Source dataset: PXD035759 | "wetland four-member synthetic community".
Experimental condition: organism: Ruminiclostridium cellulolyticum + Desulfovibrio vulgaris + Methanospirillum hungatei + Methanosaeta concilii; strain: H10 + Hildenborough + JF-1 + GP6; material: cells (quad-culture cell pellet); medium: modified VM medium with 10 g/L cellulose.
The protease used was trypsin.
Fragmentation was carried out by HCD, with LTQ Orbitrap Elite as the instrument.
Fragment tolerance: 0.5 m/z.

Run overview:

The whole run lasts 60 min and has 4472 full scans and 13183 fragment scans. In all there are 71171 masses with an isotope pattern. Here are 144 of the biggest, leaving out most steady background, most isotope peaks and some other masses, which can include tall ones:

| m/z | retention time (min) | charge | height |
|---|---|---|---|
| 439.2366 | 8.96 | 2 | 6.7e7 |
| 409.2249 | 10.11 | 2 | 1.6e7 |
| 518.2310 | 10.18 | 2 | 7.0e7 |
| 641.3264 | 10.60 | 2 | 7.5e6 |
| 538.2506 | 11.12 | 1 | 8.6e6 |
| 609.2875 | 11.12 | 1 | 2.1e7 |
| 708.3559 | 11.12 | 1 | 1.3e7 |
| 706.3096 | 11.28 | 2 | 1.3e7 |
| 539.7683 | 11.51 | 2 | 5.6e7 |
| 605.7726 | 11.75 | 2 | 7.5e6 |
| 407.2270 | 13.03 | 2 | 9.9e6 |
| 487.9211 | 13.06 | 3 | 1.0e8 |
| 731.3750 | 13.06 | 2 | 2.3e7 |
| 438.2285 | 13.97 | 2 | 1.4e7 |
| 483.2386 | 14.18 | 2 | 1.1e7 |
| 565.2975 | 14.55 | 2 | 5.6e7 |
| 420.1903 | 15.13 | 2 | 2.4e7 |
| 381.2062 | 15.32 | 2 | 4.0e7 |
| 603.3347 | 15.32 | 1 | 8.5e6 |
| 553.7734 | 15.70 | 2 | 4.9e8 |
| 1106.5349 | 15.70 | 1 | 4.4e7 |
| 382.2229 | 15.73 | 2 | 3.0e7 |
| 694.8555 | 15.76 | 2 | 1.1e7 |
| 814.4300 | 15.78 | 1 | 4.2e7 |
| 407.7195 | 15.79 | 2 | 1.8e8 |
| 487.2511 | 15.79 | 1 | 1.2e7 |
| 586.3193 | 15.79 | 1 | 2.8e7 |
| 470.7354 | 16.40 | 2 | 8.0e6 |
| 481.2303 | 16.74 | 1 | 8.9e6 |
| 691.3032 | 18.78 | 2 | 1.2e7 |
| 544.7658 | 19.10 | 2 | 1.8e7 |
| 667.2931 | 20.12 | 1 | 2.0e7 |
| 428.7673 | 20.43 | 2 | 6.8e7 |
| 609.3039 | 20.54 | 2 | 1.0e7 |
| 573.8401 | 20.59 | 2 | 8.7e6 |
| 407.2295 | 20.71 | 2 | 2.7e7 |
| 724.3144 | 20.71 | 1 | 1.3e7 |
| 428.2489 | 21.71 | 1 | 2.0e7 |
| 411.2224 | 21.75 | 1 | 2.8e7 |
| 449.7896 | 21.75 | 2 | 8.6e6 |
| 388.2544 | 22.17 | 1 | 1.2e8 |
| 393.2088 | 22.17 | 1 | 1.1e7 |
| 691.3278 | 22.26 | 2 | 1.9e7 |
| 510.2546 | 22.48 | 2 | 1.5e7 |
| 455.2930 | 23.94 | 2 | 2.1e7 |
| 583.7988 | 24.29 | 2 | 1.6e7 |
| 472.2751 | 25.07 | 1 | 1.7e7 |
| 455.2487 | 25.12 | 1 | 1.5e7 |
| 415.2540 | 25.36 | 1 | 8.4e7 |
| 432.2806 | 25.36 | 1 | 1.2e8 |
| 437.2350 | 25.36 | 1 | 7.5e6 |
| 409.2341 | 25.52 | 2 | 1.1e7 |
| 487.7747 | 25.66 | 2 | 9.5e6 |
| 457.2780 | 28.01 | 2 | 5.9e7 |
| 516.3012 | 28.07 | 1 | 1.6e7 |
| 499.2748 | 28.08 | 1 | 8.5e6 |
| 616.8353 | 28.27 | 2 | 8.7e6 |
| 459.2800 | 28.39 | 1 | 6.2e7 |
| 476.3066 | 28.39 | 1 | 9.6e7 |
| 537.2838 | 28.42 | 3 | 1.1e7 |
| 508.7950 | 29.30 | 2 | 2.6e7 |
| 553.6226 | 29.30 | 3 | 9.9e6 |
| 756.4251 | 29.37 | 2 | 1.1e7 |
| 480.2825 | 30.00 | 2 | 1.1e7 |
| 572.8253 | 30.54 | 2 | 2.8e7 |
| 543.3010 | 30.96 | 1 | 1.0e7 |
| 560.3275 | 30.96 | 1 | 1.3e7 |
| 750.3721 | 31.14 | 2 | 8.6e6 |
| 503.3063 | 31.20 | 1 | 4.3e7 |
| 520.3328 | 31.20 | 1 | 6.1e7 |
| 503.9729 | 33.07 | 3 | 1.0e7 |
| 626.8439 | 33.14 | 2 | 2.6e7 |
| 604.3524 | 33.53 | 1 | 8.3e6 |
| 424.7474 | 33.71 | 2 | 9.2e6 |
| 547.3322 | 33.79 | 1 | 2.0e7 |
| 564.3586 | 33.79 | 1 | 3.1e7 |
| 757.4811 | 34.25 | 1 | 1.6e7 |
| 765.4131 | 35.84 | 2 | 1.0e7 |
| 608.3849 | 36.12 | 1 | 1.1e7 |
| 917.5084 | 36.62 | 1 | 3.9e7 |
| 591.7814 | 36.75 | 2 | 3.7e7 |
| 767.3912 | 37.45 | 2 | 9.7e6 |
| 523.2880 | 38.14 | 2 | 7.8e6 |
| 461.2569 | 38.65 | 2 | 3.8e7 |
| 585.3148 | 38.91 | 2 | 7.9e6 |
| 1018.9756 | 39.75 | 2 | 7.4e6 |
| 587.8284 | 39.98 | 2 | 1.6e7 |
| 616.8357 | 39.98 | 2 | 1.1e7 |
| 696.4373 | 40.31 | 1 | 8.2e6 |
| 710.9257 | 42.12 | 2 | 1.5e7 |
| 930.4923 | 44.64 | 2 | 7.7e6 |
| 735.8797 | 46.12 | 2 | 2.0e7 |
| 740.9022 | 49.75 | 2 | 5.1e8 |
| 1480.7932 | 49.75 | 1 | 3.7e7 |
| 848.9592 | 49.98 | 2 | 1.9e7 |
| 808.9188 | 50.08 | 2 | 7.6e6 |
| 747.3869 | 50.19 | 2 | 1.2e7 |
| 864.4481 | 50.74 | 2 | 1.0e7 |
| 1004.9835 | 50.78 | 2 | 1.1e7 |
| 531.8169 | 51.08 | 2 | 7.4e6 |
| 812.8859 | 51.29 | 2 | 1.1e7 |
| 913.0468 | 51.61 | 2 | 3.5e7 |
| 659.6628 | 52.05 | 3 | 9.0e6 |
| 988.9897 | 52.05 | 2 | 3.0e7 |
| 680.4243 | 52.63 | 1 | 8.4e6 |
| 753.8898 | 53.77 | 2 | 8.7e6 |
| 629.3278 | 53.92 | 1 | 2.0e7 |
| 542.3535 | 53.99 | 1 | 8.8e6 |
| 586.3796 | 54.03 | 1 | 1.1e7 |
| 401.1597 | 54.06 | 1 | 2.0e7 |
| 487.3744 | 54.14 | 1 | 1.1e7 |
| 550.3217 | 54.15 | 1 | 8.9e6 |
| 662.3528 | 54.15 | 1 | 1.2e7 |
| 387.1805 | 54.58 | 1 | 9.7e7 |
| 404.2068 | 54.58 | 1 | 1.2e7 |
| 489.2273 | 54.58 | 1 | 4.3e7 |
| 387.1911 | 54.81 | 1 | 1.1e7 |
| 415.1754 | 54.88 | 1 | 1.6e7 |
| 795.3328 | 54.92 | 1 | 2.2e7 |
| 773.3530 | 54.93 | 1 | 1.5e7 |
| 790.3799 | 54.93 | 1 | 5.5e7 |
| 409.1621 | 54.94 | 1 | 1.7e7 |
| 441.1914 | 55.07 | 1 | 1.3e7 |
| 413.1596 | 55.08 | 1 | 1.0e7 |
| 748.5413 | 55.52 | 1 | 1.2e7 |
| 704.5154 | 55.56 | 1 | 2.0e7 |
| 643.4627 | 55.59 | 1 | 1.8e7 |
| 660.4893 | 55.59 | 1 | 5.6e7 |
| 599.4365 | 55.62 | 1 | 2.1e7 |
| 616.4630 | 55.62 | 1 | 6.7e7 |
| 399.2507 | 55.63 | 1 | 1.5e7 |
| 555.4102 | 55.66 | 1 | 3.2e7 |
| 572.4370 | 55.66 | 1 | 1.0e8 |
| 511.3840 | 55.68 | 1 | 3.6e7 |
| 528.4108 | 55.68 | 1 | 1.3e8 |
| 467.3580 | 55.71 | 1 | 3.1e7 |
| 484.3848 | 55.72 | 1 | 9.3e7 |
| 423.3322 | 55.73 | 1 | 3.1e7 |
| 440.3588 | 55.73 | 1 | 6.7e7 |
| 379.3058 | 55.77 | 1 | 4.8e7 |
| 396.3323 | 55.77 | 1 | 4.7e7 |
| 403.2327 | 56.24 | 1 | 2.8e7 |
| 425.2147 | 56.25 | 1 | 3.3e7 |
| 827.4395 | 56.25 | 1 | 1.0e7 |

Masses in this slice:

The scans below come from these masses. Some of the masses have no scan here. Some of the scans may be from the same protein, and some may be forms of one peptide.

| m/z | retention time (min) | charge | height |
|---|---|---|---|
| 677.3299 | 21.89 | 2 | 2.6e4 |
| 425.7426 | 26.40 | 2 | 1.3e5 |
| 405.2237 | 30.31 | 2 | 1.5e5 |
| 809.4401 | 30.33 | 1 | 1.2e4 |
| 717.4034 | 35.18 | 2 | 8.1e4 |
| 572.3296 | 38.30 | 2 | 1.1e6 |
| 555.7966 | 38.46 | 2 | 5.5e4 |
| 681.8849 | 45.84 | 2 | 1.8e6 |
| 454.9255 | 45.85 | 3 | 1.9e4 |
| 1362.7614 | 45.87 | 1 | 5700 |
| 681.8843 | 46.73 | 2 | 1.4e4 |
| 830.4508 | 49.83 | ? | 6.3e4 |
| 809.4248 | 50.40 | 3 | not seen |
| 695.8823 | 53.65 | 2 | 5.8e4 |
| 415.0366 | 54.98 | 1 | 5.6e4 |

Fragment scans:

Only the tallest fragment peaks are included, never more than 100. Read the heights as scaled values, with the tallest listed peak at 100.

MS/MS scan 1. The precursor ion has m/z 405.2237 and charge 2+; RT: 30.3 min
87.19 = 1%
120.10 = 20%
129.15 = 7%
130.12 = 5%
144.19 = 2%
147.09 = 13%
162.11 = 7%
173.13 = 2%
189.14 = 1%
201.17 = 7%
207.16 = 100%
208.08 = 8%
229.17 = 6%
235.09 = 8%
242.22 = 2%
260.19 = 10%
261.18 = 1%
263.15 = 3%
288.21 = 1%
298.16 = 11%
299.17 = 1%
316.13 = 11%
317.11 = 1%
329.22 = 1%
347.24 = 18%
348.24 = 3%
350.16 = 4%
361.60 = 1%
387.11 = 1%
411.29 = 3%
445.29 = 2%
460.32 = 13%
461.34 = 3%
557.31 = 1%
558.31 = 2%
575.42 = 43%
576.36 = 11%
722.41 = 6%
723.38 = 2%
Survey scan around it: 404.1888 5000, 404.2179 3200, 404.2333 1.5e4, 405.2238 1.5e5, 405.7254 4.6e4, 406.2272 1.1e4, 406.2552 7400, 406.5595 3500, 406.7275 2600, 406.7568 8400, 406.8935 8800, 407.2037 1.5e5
Peptide call: SFDISLK (confidence 99%)
Fragment matches: a2 = 207.16; y5 = 575.42; imm(F) = 120.10; y3 = 347.24; y1 = 147.09; y4 = 460.32; y5 M+1 = 576.36; y2 = 260.19; b2 = 235.09; y1-H2O = 129.15; y6 = 722.41; b3 = 350.16; y4 M+1 = 461.34; y6 M+1 = 723.38

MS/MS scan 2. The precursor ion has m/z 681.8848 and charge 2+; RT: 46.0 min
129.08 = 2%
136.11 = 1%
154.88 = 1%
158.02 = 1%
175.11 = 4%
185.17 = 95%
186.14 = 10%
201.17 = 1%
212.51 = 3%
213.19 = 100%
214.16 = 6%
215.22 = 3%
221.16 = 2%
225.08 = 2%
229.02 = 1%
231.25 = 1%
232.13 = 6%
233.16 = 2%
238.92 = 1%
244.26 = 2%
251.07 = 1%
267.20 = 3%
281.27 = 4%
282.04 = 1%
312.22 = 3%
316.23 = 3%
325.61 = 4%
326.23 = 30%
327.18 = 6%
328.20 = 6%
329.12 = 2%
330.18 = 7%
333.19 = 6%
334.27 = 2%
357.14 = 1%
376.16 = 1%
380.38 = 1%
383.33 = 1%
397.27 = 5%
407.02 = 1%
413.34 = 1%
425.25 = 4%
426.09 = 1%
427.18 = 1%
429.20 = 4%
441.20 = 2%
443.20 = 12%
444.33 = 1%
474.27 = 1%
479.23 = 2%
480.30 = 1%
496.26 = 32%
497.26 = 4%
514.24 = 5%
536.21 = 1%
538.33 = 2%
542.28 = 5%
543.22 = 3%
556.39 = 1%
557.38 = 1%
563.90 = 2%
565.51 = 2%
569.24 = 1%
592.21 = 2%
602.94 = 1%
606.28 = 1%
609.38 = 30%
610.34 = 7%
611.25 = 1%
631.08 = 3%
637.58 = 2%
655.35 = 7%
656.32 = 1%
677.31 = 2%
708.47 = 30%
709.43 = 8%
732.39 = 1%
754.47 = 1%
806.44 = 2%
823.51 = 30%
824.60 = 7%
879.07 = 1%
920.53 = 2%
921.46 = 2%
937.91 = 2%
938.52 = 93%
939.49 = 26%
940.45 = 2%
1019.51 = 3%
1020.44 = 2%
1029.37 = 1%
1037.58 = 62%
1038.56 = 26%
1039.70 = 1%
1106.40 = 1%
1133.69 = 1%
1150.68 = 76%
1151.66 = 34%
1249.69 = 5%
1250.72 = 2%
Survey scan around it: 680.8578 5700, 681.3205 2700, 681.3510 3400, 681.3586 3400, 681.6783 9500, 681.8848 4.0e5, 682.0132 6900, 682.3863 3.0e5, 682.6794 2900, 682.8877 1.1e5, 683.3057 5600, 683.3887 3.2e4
Peptide call: LVLVDDVIYTGR (confidence 99%)
Fragment matches: b2 = 213.19; a2 = 185.17; y8 = 938.52; y10 = 1150.68; y9 = 1037.58; y10 M+1 = 1151.66; y4 = 496.26; b3 = 326.23; y5 = 609.38; y6 = 708.47; y7 = 823.51; y9 M+1 = 1038.56; y8 M+1 = 939.49; y6 M+1 = 709.43; y5 M+1 = 610.34; b6 = 655.35; y7 M+1 = 824.60; y3 = 333.19; y2 = 232.13; a4 = 397.27; y11 = 1249.69; b4 = 425.25; y4 M+1 = 497.26; y1 = 175.11; y3-NH3 = 316.23; y9-H2O = 1019.51; y4-NH3 = 479.23; y8-NH3 = 921.46; y9-H2O M+1 = 1020.44; y11 M+1 = 1250.72; b4 M+1 = 426.09; b6 M+1 = 656.32

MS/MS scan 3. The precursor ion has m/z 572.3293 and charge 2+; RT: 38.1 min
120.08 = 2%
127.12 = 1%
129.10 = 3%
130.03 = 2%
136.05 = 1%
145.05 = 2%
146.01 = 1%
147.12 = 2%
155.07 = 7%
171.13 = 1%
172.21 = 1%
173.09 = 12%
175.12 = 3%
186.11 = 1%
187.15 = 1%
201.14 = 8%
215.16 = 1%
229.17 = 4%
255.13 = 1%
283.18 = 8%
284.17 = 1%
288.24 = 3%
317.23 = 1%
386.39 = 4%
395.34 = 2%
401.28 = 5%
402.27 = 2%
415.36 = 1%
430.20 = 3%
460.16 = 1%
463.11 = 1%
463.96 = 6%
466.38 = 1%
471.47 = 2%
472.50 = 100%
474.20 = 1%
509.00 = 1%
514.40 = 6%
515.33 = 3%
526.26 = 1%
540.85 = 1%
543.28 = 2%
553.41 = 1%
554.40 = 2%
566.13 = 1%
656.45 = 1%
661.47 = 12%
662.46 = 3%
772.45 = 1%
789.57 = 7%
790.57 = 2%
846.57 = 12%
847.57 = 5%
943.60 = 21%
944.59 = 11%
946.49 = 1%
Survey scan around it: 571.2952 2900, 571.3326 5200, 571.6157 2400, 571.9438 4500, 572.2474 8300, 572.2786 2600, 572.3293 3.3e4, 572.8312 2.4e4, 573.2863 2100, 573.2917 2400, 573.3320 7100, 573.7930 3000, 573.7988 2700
Peptide call: AEPGQFIILR (confidence 99%)
Fragment matches: y8 2+ = 472.50; y8 = 943.60; y7 = 846.57; a2 = 173.09; y5 = 661.47; y8 M+1 = 944.59; b2 = 201.14; y6 = 789.57; y4 = 514.40; y3 = 401.28; y7 M+1 = 847.57; y2 = 288.24; y5 M+1 = 662.46; y1 = 175.12; y4 M+1 = 515.33; y6 M+1 = 790.57; y3 M+1 = 402.27

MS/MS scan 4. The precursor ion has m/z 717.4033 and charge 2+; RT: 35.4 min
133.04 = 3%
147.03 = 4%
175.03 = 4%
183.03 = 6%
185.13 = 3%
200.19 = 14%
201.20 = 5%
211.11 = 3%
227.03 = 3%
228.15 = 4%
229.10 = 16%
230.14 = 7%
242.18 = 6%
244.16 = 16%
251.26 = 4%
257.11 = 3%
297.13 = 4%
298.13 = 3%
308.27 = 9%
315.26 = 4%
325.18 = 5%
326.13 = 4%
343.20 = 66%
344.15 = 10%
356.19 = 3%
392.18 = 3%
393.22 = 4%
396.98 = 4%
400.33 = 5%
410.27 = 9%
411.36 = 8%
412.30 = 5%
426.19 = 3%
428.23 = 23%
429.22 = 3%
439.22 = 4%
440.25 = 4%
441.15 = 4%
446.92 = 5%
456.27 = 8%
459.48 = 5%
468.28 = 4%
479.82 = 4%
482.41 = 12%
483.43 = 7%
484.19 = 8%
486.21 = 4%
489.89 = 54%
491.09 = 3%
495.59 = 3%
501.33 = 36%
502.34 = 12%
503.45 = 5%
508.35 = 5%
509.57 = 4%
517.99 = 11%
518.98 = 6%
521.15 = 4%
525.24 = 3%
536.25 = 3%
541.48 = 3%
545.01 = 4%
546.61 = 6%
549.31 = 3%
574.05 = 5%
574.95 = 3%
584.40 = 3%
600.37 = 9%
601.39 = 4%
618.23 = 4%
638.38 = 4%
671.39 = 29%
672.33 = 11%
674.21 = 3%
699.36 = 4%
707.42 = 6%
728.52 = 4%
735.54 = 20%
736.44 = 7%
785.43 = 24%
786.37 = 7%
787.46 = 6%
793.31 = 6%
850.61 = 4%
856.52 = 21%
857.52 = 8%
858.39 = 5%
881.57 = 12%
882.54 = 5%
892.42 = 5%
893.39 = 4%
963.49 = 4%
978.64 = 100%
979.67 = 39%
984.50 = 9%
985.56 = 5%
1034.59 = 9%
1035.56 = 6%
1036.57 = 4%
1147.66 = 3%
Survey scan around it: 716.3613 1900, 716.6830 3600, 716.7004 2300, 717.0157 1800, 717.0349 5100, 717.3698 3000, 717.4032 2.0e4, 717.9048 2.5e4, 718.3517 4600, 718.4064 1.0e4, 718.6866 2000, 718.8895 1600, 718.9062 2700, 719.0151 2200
Peptide call: LDNLPPIPGSSVPK (confidence 98%)
Fragment matches: y10 = 978.64; y3 or b3 = 343.20; y10 2+ = 489.89; y10 M+1 = 979.67; y7 = 671.39; a4 = 428.23; y2 = 244.16; b2 = 229.10; y9 = 881.57; y7 M+1 = 672.33; b4 = 456.27; y9 M+1 = 882.54; a3 = 315.26; b4-NH3 = 439.22; y1 = 147.03; a5 = 525.24; b2-H2O = 211.11; b5-NH3 = 536.25

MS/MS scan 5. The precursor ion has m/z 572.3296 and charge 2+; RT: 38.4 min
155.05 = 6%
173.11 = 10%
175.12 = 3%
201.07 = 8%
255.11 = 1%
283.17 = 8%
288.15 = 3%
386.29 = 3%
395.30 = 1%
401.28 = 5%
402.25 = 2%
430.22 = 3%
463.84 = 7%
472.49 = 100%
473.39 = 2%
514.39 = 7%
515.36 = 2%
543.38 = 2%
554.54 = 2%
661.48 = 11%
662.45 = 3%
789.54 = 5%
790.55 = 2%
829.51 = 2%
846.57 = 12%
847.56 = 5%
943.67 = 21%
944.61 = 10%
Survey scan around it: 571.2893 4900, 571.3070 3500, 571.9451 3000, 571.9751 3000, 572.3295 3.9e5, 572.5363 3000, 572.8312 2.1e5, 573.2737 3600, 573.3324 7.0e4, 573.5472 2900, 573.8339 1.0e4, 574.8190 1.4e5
The same precursor as scan 3 and at about the same time. Recurring here: that scan's y2, y3, y4, y5, y6, y7, y8 and y8 2+.
Peptide call: AEPGQFIILR (confidence 99%)
Fragment matches: y8 2+ = 472.49; y8 = 943.67; y7 = 846.57; y5 = 661.48; y8 M+1 = 944.61; a2 = 173.11; b2 = 201.07; y4 = 514.39; y6 = 789.54; y3 = 401.28; y7 M+1 = 847.56; y5 M+1 = 662.45; y2 = 288.15; y1 = 175.12; y4 M+1 = 515.36; y6 M+1 = 790.55; y7-NH3 = 829.51

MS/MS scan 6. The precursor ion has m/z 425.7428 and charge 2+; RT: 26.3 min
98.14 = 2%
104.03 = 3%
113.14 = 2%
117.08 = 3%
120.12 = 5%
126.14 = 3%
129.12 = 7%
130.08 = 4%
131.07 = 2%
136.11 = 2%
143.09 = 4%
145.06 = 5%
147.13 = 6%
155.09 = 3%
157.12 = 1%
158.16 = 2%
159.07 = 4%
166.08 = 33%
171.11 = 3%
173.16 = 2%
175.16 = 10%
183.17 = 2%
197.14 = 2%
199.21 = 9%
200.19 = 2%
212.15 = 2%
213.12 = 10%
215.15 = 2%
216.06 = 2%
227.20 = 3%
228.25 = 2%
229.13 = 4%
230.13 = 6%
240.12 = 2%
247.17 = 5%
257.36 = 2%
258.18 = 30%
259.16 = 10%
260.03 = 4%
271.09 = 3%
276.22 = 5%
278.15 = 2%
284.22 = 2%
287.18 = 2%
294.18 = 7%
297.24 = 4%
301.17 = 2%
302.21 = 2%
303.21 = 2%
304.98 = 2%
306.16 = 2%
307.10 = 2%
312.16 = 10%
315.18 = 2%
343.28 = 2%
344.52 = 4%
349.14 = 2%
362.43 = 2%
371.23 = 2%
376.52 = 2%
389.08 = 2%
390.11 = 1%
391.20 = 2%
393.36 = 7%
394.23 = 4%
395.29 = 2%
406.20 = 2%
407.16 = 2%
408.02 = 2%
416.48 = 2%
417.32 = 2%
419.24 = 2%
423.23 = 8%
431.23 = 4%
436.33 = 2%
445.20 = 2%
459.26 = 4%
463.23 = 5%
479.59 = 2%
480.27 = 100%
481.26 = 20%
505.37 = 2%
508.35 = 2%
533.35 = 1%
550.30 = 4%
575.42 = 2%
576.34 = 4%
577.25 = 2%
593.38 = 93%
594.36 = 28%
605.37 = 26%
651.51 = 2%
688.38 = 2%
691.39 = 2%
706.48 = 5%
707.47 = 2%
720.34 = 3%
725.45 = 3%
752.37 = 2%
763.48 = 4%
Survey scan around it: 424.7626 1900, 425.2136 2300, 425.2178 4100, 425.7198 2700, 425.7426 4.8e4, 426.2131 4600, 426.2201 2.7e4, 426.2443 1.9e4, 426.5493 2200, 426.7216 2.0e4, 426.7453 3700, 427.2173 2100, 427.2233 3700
Peptide call: SGIIGFTR (confidence 99%)
Fragment matches: y4 = 480.27; y5 = 593.38; b3 = 258.18; y5 M+1 = 594.36; y4 M+1 = 481.26; y1 = 175.16; y3 = 423.23; a3 = 230.13; b2 = 145.06; y6 = 706.48; imm(F) = 120.12; y2 = 276.22; y4-NH3 = 463.23; y5-NH3 = 576.34; y7 = 763.48; a2 = 117.08; a4 = 343.28; b3-H2O = 240.12; y6 M+1 = 707.47; y5-NH3 M+1 = 577.25

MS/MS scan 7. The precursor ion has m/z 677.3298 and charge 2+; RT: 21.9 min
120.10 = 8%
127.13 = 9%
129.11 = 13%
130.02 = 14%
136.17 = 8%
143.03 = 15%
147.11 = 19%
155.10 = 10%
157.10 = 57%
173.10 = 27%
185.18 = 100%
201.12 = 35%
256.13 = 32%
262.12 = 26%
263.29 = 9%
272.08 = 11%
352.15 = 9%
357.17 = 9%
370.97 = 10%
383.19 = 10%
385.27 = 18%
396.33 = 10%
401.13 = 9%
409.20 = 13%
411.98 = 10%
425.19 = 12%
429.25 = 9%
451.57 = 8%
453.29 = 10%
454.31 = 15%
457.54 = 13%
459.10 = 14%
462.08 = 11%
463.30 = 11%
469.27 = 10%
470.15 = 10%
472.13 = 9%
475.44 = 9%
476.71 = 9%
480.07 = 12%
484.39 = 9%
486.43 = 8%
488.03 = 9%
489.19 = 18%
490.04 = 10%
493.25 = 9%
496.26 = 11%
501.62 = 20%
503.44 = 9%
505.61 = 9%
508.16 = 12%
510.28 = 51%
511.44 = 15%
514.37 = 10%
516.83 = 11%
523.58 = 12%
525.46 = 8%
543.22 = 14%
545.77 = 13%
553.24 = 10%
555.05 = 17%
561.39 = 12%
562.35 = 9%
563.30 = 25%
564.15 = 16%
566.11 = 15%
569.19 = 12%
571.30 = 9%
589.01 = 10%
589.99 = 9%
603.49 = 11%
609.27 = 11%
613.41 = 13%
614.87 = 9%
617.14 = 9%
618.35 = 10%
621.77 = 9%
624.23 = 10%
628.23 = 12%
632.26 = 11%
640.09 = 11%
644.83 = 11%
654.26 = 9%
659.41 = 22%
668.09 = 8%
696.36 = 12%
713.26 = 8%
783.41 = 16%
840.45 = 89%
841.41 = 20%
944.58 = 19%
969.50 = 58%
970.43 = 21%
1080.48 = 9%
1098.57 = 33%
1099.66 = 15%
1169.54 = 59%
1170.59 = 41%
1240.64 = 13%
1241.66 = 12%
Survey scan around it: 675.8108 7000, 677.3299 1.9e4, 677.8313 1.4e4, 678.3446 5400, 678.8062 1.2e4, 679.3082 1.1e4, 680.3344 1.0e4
Peptide call: LAAEEGSSVTFDK (confidence 99%)
Fragment matches: b2 = 185.18; y8 = 840.45; y11 = 1169.54; y9 = 969.50; a2 = 157.10; y4 = 510.28; y11 M+1 = 1170.59; y10 = 1098.57; b3 = 256.13; y2 = 262.12; y9 M+1 = 970.43; y8 M+1 = 841.41; y1 = 147.11; b4 = 385.27; y7 = 783.41; y4 M+1 = 511.44; y10 M+1 = 1099.66; y3 = 409.20; y1-H2O = 129.11; y12 = 1240.64; y6 = 696.36; y12 M+1 = 1241.66; y5 = 609.27; b5-H2O = 496.26; b5 = 514.37; b6-H2O = 553.24; b6 = 571.30; y4-NH3 = 493.25; y10-H2O = 1080.48; imm(F) = 120.10

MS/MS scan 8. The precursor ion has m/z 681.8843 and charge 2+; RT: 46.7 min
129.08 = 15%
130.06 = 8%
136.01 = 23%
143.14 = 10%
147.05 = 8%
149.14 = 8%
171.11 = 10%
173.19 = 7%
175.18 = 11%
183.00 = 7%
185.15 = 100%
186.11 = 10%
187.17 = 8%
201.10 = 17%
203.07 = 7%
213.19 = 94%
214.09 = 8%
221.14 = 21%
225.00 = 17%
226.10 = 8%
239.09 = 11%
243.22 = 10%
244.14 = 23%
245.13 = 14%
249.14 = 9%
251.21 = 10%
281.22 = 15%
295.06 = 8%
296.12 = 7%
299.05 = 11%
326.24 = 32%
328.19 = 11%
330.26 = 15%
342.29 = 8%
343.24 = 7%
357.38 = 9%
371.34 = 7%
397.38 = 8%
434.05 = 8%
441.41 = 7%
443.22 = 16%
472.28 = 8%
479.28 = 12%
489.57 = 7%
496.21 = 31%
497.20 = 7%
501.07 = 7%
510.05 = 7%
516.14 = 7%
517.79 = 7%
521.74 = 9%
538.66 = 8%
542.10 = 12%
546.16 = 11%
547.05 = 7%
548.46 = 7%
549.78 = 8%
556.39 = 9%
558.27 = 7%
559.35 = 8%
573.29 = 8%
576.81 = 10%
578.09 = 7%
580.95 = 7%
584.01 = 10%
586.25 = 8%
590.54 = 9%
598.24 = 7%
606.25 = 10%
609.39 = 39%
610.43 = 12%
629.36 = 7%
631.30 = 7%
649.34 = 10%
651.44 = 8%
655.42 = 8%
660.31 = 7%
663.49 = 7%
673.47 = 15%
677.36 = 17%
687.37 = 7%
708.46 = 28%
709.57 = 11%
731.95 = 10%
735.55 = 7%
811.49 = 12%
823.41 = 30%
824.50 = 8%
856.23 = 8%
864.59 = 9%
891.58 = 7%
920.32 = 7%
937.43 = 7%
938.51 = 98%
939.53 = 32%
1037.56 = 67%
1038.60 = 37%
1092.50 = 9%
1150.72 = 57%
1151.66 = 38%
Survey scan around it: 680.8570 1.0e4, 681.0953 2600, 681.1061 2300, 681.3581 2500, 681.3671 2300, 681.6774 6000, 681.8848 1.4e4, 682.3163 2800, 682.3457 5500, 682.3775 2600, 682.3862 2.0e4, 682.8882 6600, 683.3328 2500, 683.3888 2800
The same precursor as scan 2. Recurring here: scan 2's y1, y4, y5, y6, y7, y8, y9 and y10.
Peptide call: LVLVDDVIYTGR (confidence 99%)
Fragment matches: a2 = 185.15; y8 = 938.51; b2 = 213.19; y9 = 1037.56; y10 = 1150.72; y5 = 609.39; y10 M+1 = 1151.66; y9 M+1 = 1038.60; b3 = 326.24; y8 M+1 = 939.53; y4 = 496.21; y7 = 823.41; y6 = 708.46; imm(Y) = 136.01; y5 M+1 = 610.43; y4-NH3 = 479.28; y1 = 175.18; y6 M+1 = 709.57; b6 = 655.42; y7 M+1 = 824.50; a4 = 397.38; y4 M+1 = 497.20

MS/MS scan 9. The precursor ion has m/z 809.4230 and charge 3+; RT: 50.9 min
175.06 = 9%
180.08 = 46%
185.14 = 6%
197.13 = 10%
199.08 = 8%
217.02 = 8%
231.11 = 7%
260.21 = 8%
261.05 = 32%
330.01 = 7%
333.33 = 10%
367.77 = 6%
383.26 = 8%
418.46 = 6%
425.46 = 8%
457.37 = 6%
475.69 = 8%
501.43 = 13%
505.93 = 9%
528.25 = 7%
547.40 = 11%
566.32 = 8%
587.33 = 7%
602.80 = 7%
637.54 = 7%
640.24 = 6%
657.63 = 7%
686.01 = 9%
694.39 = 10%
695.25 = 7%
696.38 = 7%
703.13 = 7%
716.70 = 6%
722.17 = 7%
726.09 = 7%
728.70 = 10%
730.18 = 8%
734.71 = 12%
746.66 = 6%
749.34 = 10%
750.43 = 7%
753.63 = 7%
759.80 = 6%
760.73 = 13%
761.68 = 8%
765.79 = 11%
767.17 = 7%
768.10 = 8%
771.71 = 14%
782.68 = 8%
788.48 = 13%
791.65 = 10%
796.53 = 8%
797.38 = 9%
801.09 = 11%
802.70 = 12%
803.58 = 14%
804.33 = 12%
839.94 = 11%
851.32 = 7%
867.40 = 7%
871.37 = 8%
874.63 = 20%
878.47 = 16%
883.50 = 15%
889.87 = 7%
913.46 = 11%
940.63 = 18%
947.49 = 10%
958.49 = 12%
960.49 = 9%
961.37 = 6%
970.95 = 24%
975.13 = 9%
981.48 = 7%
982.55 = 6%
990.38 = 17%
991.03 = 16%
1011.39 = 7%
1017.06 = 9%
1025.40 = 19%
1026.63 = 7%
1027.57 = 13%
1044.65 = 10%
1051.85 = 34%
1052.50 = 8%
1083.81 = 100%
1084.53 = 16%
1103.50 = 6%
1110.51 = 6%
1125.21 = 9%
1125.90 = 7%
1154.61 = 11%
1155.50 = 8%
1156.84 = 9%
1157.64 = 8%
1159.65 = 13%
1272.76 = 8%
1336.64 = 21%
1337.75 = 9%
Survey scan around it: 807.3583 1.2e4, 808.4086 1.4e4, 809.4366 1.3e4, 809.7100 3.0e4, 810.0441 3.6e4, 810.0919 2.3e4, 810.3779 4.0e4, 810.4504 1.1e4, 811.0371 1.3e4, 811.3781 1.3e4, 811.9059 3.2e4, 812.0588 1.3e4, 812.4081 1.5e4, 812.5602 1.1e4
Peptide call: SEIVHVNVFEIDGLNNVTIADK (confidence 99%)
Fragment matches: y8 = 874.63; b9 = 1025.40; b17 2+ = 940.63; b8 = 878.47; prec-H2O 3+ = 803.58; y10-NH3 = 1027.57; y11 = 1159.65; b10 = 1154.61; y5 = 547.40; y3 or b6 2+ = 333.33; y10 = 1044.65; b10 M+1 = 1155.50; b2 = 217.02; b2-H2O = 199.08; b5 = 566.32; y12 = 1272.76; b3 = 330.01

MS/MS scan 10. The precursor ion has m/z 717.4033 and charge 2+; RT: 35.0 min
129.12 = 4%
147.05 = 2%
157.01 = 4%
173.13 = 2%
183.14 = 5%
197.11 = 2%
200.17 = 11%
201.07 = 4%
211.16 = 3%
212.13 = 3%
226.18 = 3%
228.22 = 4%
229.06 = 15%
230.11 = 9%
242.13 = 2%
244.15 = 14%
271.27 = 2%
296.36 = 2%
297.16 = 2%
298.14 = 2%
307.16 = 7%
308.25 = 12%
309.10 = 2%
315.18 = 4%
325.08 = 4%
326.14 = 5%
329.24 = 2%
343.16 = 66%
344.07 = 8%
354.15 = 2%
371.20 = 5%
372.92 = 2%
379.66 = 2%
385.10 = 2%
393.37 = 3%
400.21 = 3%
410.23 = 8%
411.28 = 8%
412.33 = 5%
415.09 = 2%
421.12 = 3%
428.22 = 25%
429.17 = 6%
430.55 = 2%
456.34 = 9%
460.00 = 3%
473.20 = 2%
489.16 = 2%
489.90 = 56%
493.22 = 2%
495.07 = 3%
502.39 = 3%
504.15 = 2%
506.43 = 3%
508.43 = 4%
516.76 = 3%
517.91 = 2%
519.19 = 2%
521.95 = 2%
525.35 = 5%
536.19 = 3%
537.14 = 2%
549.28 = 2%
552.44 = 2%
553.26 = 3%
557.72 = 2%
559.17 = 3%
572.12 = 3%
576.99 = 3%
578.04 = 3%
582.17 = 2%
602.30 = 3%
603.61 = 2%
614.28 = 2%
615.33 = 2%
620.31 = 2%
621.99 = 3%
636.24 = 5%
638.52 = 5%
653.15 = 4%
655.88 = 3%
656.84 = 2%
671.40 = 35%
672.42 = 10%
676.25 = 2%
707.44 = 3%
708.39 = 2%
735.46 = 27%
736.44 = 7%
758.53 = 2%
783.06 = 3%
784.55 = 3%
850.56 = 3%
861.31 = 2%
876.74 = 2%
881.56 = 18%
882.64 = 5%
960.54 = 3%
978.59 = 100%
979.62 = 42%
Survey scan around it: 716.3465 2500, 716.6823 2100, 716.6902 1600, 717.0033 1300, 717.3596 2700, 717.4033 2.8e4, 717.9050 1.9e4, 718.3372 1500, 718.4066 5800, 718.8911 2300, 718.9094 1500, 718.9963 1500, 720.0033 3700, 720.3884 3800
The same precursor as scan 4 and at about the same time. Shared peaks include scan 4's b2, b4, y1, y2, y7, y9, y10 and y10 2+.
Peptide call: LDNLPPIPGSSVPK (confidence 95%)
Fragment matches: y10 = 978.59; b3 or y3 = 343.16; y10 2+ = 489.90; y10 M+1 = 979.62; y7 = 671.40; a7 = 735.46; a4 = 428.22; y9 = 881.56; b2 = 229.06; y2 = 244.15; y7 M+1 = 672.42; b4 = 456.34; a5 = 525.35; y9 M+1 = 882.64; y1-H2O = 129.12; a3 = 315.18; y10-H2O = 960.54; y2-H2O = 226.18; y8 = 784.55; b5-NH3 = 536.19; b2-H2O = 211.16; b5 = 553.26; y1 = 147.05

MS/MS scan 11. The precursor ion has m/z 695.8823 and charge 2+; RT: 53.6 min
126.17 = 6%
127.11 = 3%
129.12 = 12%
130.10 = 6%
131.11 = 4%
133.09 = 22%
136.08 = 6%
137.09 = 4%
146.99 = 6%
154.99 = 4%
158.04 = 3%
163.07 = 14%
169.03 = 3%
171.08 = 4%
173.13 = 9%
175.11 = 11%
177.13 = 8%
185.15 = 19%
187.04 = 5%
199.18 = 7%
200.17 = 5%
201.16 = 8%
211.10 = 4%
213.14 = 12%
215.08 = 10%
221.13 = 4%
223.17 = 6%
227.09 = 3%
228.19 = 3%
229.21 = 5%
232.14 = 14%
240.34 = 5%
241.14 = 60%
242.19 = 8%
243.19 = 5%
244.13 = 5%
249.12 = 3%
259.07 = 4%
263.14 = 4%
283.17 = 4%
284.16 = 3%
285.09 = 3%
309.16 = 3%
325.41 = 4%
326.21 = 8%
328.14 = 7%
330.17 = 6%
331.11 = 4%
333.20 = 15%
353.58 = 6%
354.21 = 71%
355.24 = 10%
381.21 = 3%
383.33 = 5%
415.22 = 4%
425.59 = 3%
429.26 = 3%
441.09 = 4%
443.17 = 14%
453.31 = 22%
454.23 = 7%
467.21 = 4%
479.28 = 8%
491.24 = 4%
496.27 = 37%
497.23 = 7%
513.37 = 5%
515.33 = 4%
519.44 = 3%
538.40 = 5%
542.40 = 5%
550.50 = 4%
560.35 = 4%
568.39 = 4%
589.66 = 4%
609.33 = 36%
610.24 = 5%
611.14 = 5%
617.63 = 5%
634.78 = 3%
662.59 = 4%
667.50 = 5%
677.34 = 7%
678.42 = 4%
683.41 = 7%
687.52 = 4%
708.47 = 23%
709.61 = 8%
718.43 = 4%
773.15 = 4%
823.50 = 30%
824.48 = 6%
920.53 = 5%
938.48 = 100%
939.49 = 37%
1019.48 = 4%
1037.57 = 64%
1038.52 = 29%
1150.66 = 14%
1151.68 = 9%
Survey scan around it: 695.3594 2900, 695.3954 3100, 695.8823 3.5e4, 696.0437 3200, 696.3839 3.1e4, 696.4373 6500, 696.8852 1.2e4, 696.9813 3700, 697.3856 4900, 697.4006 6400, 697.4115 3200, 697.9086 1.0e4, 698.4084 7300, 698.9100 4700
Against scan 2, the neutral mass is about 27.99 Da heavier. Recurring here: scan 2's y3, y4, y5, y6, y7, y8, y9 and y10. Moved by the same mass: that scan's b2 to 241.14, b3 to 354.21, b4 to 453.31, b6 to 683.41.
Peptide call: (+27.99)-LVLVDDVIYTGR (confidence 85%); something else (confidence 15%)
Fragment matches: y8 = 938.48; b3 = 354.21; y9 = 1037.57; b2 = 241.14; y8 M+1 = 939.49; y4 = 496.27; y5 = 609.33; y7 = 823.50; y9 M+1 = 1038.52; y6 = 708.47; b4 = 453.31; y3 = 333.20; y2 = 232.14; y10 = 1150.66; a2 = 213.14; y1 = 175.11; b3 M+1 = 355.24; y2-NH3 = 215.08; y10 M+1 = 1151.68; y6 M+1 = 709.61; y4-NH3 = 479.28; a3 = 326.21; b4 M+1 = 454.23; y4 M+1 = 497.23; b6 = 683.41; b2-H2O = 223.17; y7 M+1 = 824.48; imm(Y) = 136.08; y5 M+1 = 610.24; y8-H2O = 920.53; y9-H2O = 1019.48; b5 = 568.39

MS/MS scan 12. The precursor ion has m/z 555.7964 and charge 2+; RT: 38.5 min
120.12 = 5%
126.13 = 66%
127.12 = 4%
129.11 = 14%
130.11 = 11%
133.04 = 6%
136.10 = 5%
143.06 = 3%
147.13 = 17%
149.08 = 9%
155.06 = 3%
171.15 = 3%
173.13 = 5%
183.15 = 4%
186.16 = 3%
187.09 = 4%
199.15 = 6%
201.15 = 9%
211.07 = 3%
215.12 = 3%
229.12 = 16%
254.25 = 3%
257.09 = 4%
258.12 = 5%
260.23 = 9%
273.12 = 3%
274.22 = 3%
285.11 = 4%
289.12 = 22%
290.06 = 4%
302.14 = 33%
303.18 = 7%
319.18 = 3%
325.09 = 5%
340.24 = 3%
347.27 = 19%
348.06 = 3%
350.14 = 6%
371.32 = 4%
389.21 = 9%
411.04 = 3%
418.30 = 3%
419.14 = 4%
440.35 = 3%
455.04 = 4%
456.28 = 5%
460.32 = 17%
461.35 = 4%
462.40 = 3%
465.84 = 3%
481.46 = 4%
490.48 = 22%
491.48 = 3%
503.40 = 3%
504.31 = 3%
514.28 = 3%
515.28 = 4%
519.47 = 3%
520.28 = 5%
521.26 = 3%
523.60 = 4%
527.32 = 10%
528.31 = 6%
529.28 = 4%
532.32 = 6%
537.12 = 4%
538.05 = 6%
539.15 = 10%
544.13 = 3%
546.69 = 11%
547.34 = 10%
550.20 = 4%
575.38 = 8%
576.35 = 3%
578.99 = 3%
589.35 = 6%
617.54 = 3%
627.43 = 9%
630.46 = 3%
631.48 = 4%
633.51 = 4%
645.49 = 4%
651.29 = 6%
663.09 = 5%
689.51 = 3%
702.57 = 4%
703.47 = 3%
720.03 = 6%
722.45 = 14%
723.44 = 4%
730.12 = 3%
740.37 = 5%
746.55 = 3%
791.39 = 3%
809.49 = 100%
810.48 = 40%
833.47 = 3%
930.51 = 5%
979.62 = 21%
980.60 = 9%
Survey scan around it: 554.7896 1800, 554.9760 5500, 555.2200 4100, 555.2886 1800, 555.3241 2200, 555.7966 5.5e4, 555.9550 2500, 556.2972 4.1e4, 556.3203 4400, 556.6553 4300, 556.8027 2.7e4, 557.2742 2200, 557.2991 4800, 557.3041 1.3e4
Relative to scan 1, this peptide measures about 301.15 Da heavier. The peaks in common include scan 1's y1, y2, y3, y4, y5 and y6. Shifted by that mass: scan 1's b3 to 651.29 (b5 here).
Peptide call: MK(+42.01)SFDISLK (confidence 99%)
Fragment matches: y7 = 809.49; y7 M+1 = 810.48; b2 = 302.14; y8 2+ = 490.48; y8 = 979.62; y3 = 347.27; y1 = 147.13; y4 = 460.32; y6 = 722.45; y1-H2O = 129.11; prec-H2O 2+ = 546.69; b3 = 389.21; y2 = 260.23; y8 M+1 = 980.60; y5 = 575.38; b5 = 651.29; imm(F) = 120.12; y4 M+1 = 461.35; b2-NH3 = 285.11; y6 M+1 = 723.44; a2 = 274.22; b7-H2O = 833.47; y5 M+1 = 576.35

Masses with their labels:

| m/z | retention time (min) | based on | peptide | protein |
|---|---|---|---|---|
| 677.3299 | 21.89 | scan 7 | LAAEEGSSVTFDK | rplU |
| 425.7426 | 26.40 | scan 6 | SGIIGFTR | Short-chain dehydrogenase/reductase SDR (B8I8P9) |
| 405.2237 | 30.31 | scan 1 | SFDISLK | HPrNtr domain-containing protein (B8I4T2) |
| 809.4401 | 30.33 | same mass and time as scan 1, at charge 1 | SFDISLK | HPrNtr domain-containing protein (B8I4T2) |
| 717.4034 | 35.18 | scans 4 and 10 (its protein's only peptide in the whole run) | LDNLPPIPGSSVPK | DNA-directed DNA polymerase (B8I549) (rests on one peptide) |
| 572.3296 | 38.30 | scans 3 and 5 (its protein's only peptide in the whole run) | AEPGQFIILR | Oxidoreductase FAD/NAD(P)-binding domain protein (B8I6A9) (rests on one peptide) |
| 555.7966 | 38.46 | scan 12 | MK(+42.01)SFDISLK | HPrNtr domain-containing protein (B8I4T2) |
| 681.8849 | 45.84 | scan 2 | LVLVDDVIYTGR | pyrR |
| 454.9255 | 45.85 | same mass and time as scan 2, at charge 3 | LVLVDDVIYTGR | pyrR |
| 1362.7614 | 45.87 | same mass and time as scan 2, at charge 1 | LVLVDDVIYTGR | pyrR |
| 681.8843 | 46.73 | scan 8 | LVLVDDVIYTGR | pyrR |
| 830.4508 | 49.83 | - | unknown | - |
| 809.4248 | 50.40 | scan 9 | SEIVHVNVFEIDGLNNVTIADK | pyrR |
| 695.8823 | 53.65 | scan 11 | (+27.99)-LVLVDDVIYTGR | pyrR |
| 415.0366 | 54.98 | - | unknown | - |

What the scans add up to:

- Scans 1 and 12: 2 peptides of HPrNtr domain-containing protein (Ccel_2245, B8I4T2). These scans cover residues 1-9 of its 75 residues.
- Scans 2, 8, 9 and 11: 2 peptides of Bifunctional protein PyrR (pyrR, B8I768). These scans cover residues 98-109 and 156-177 of its 178 residues.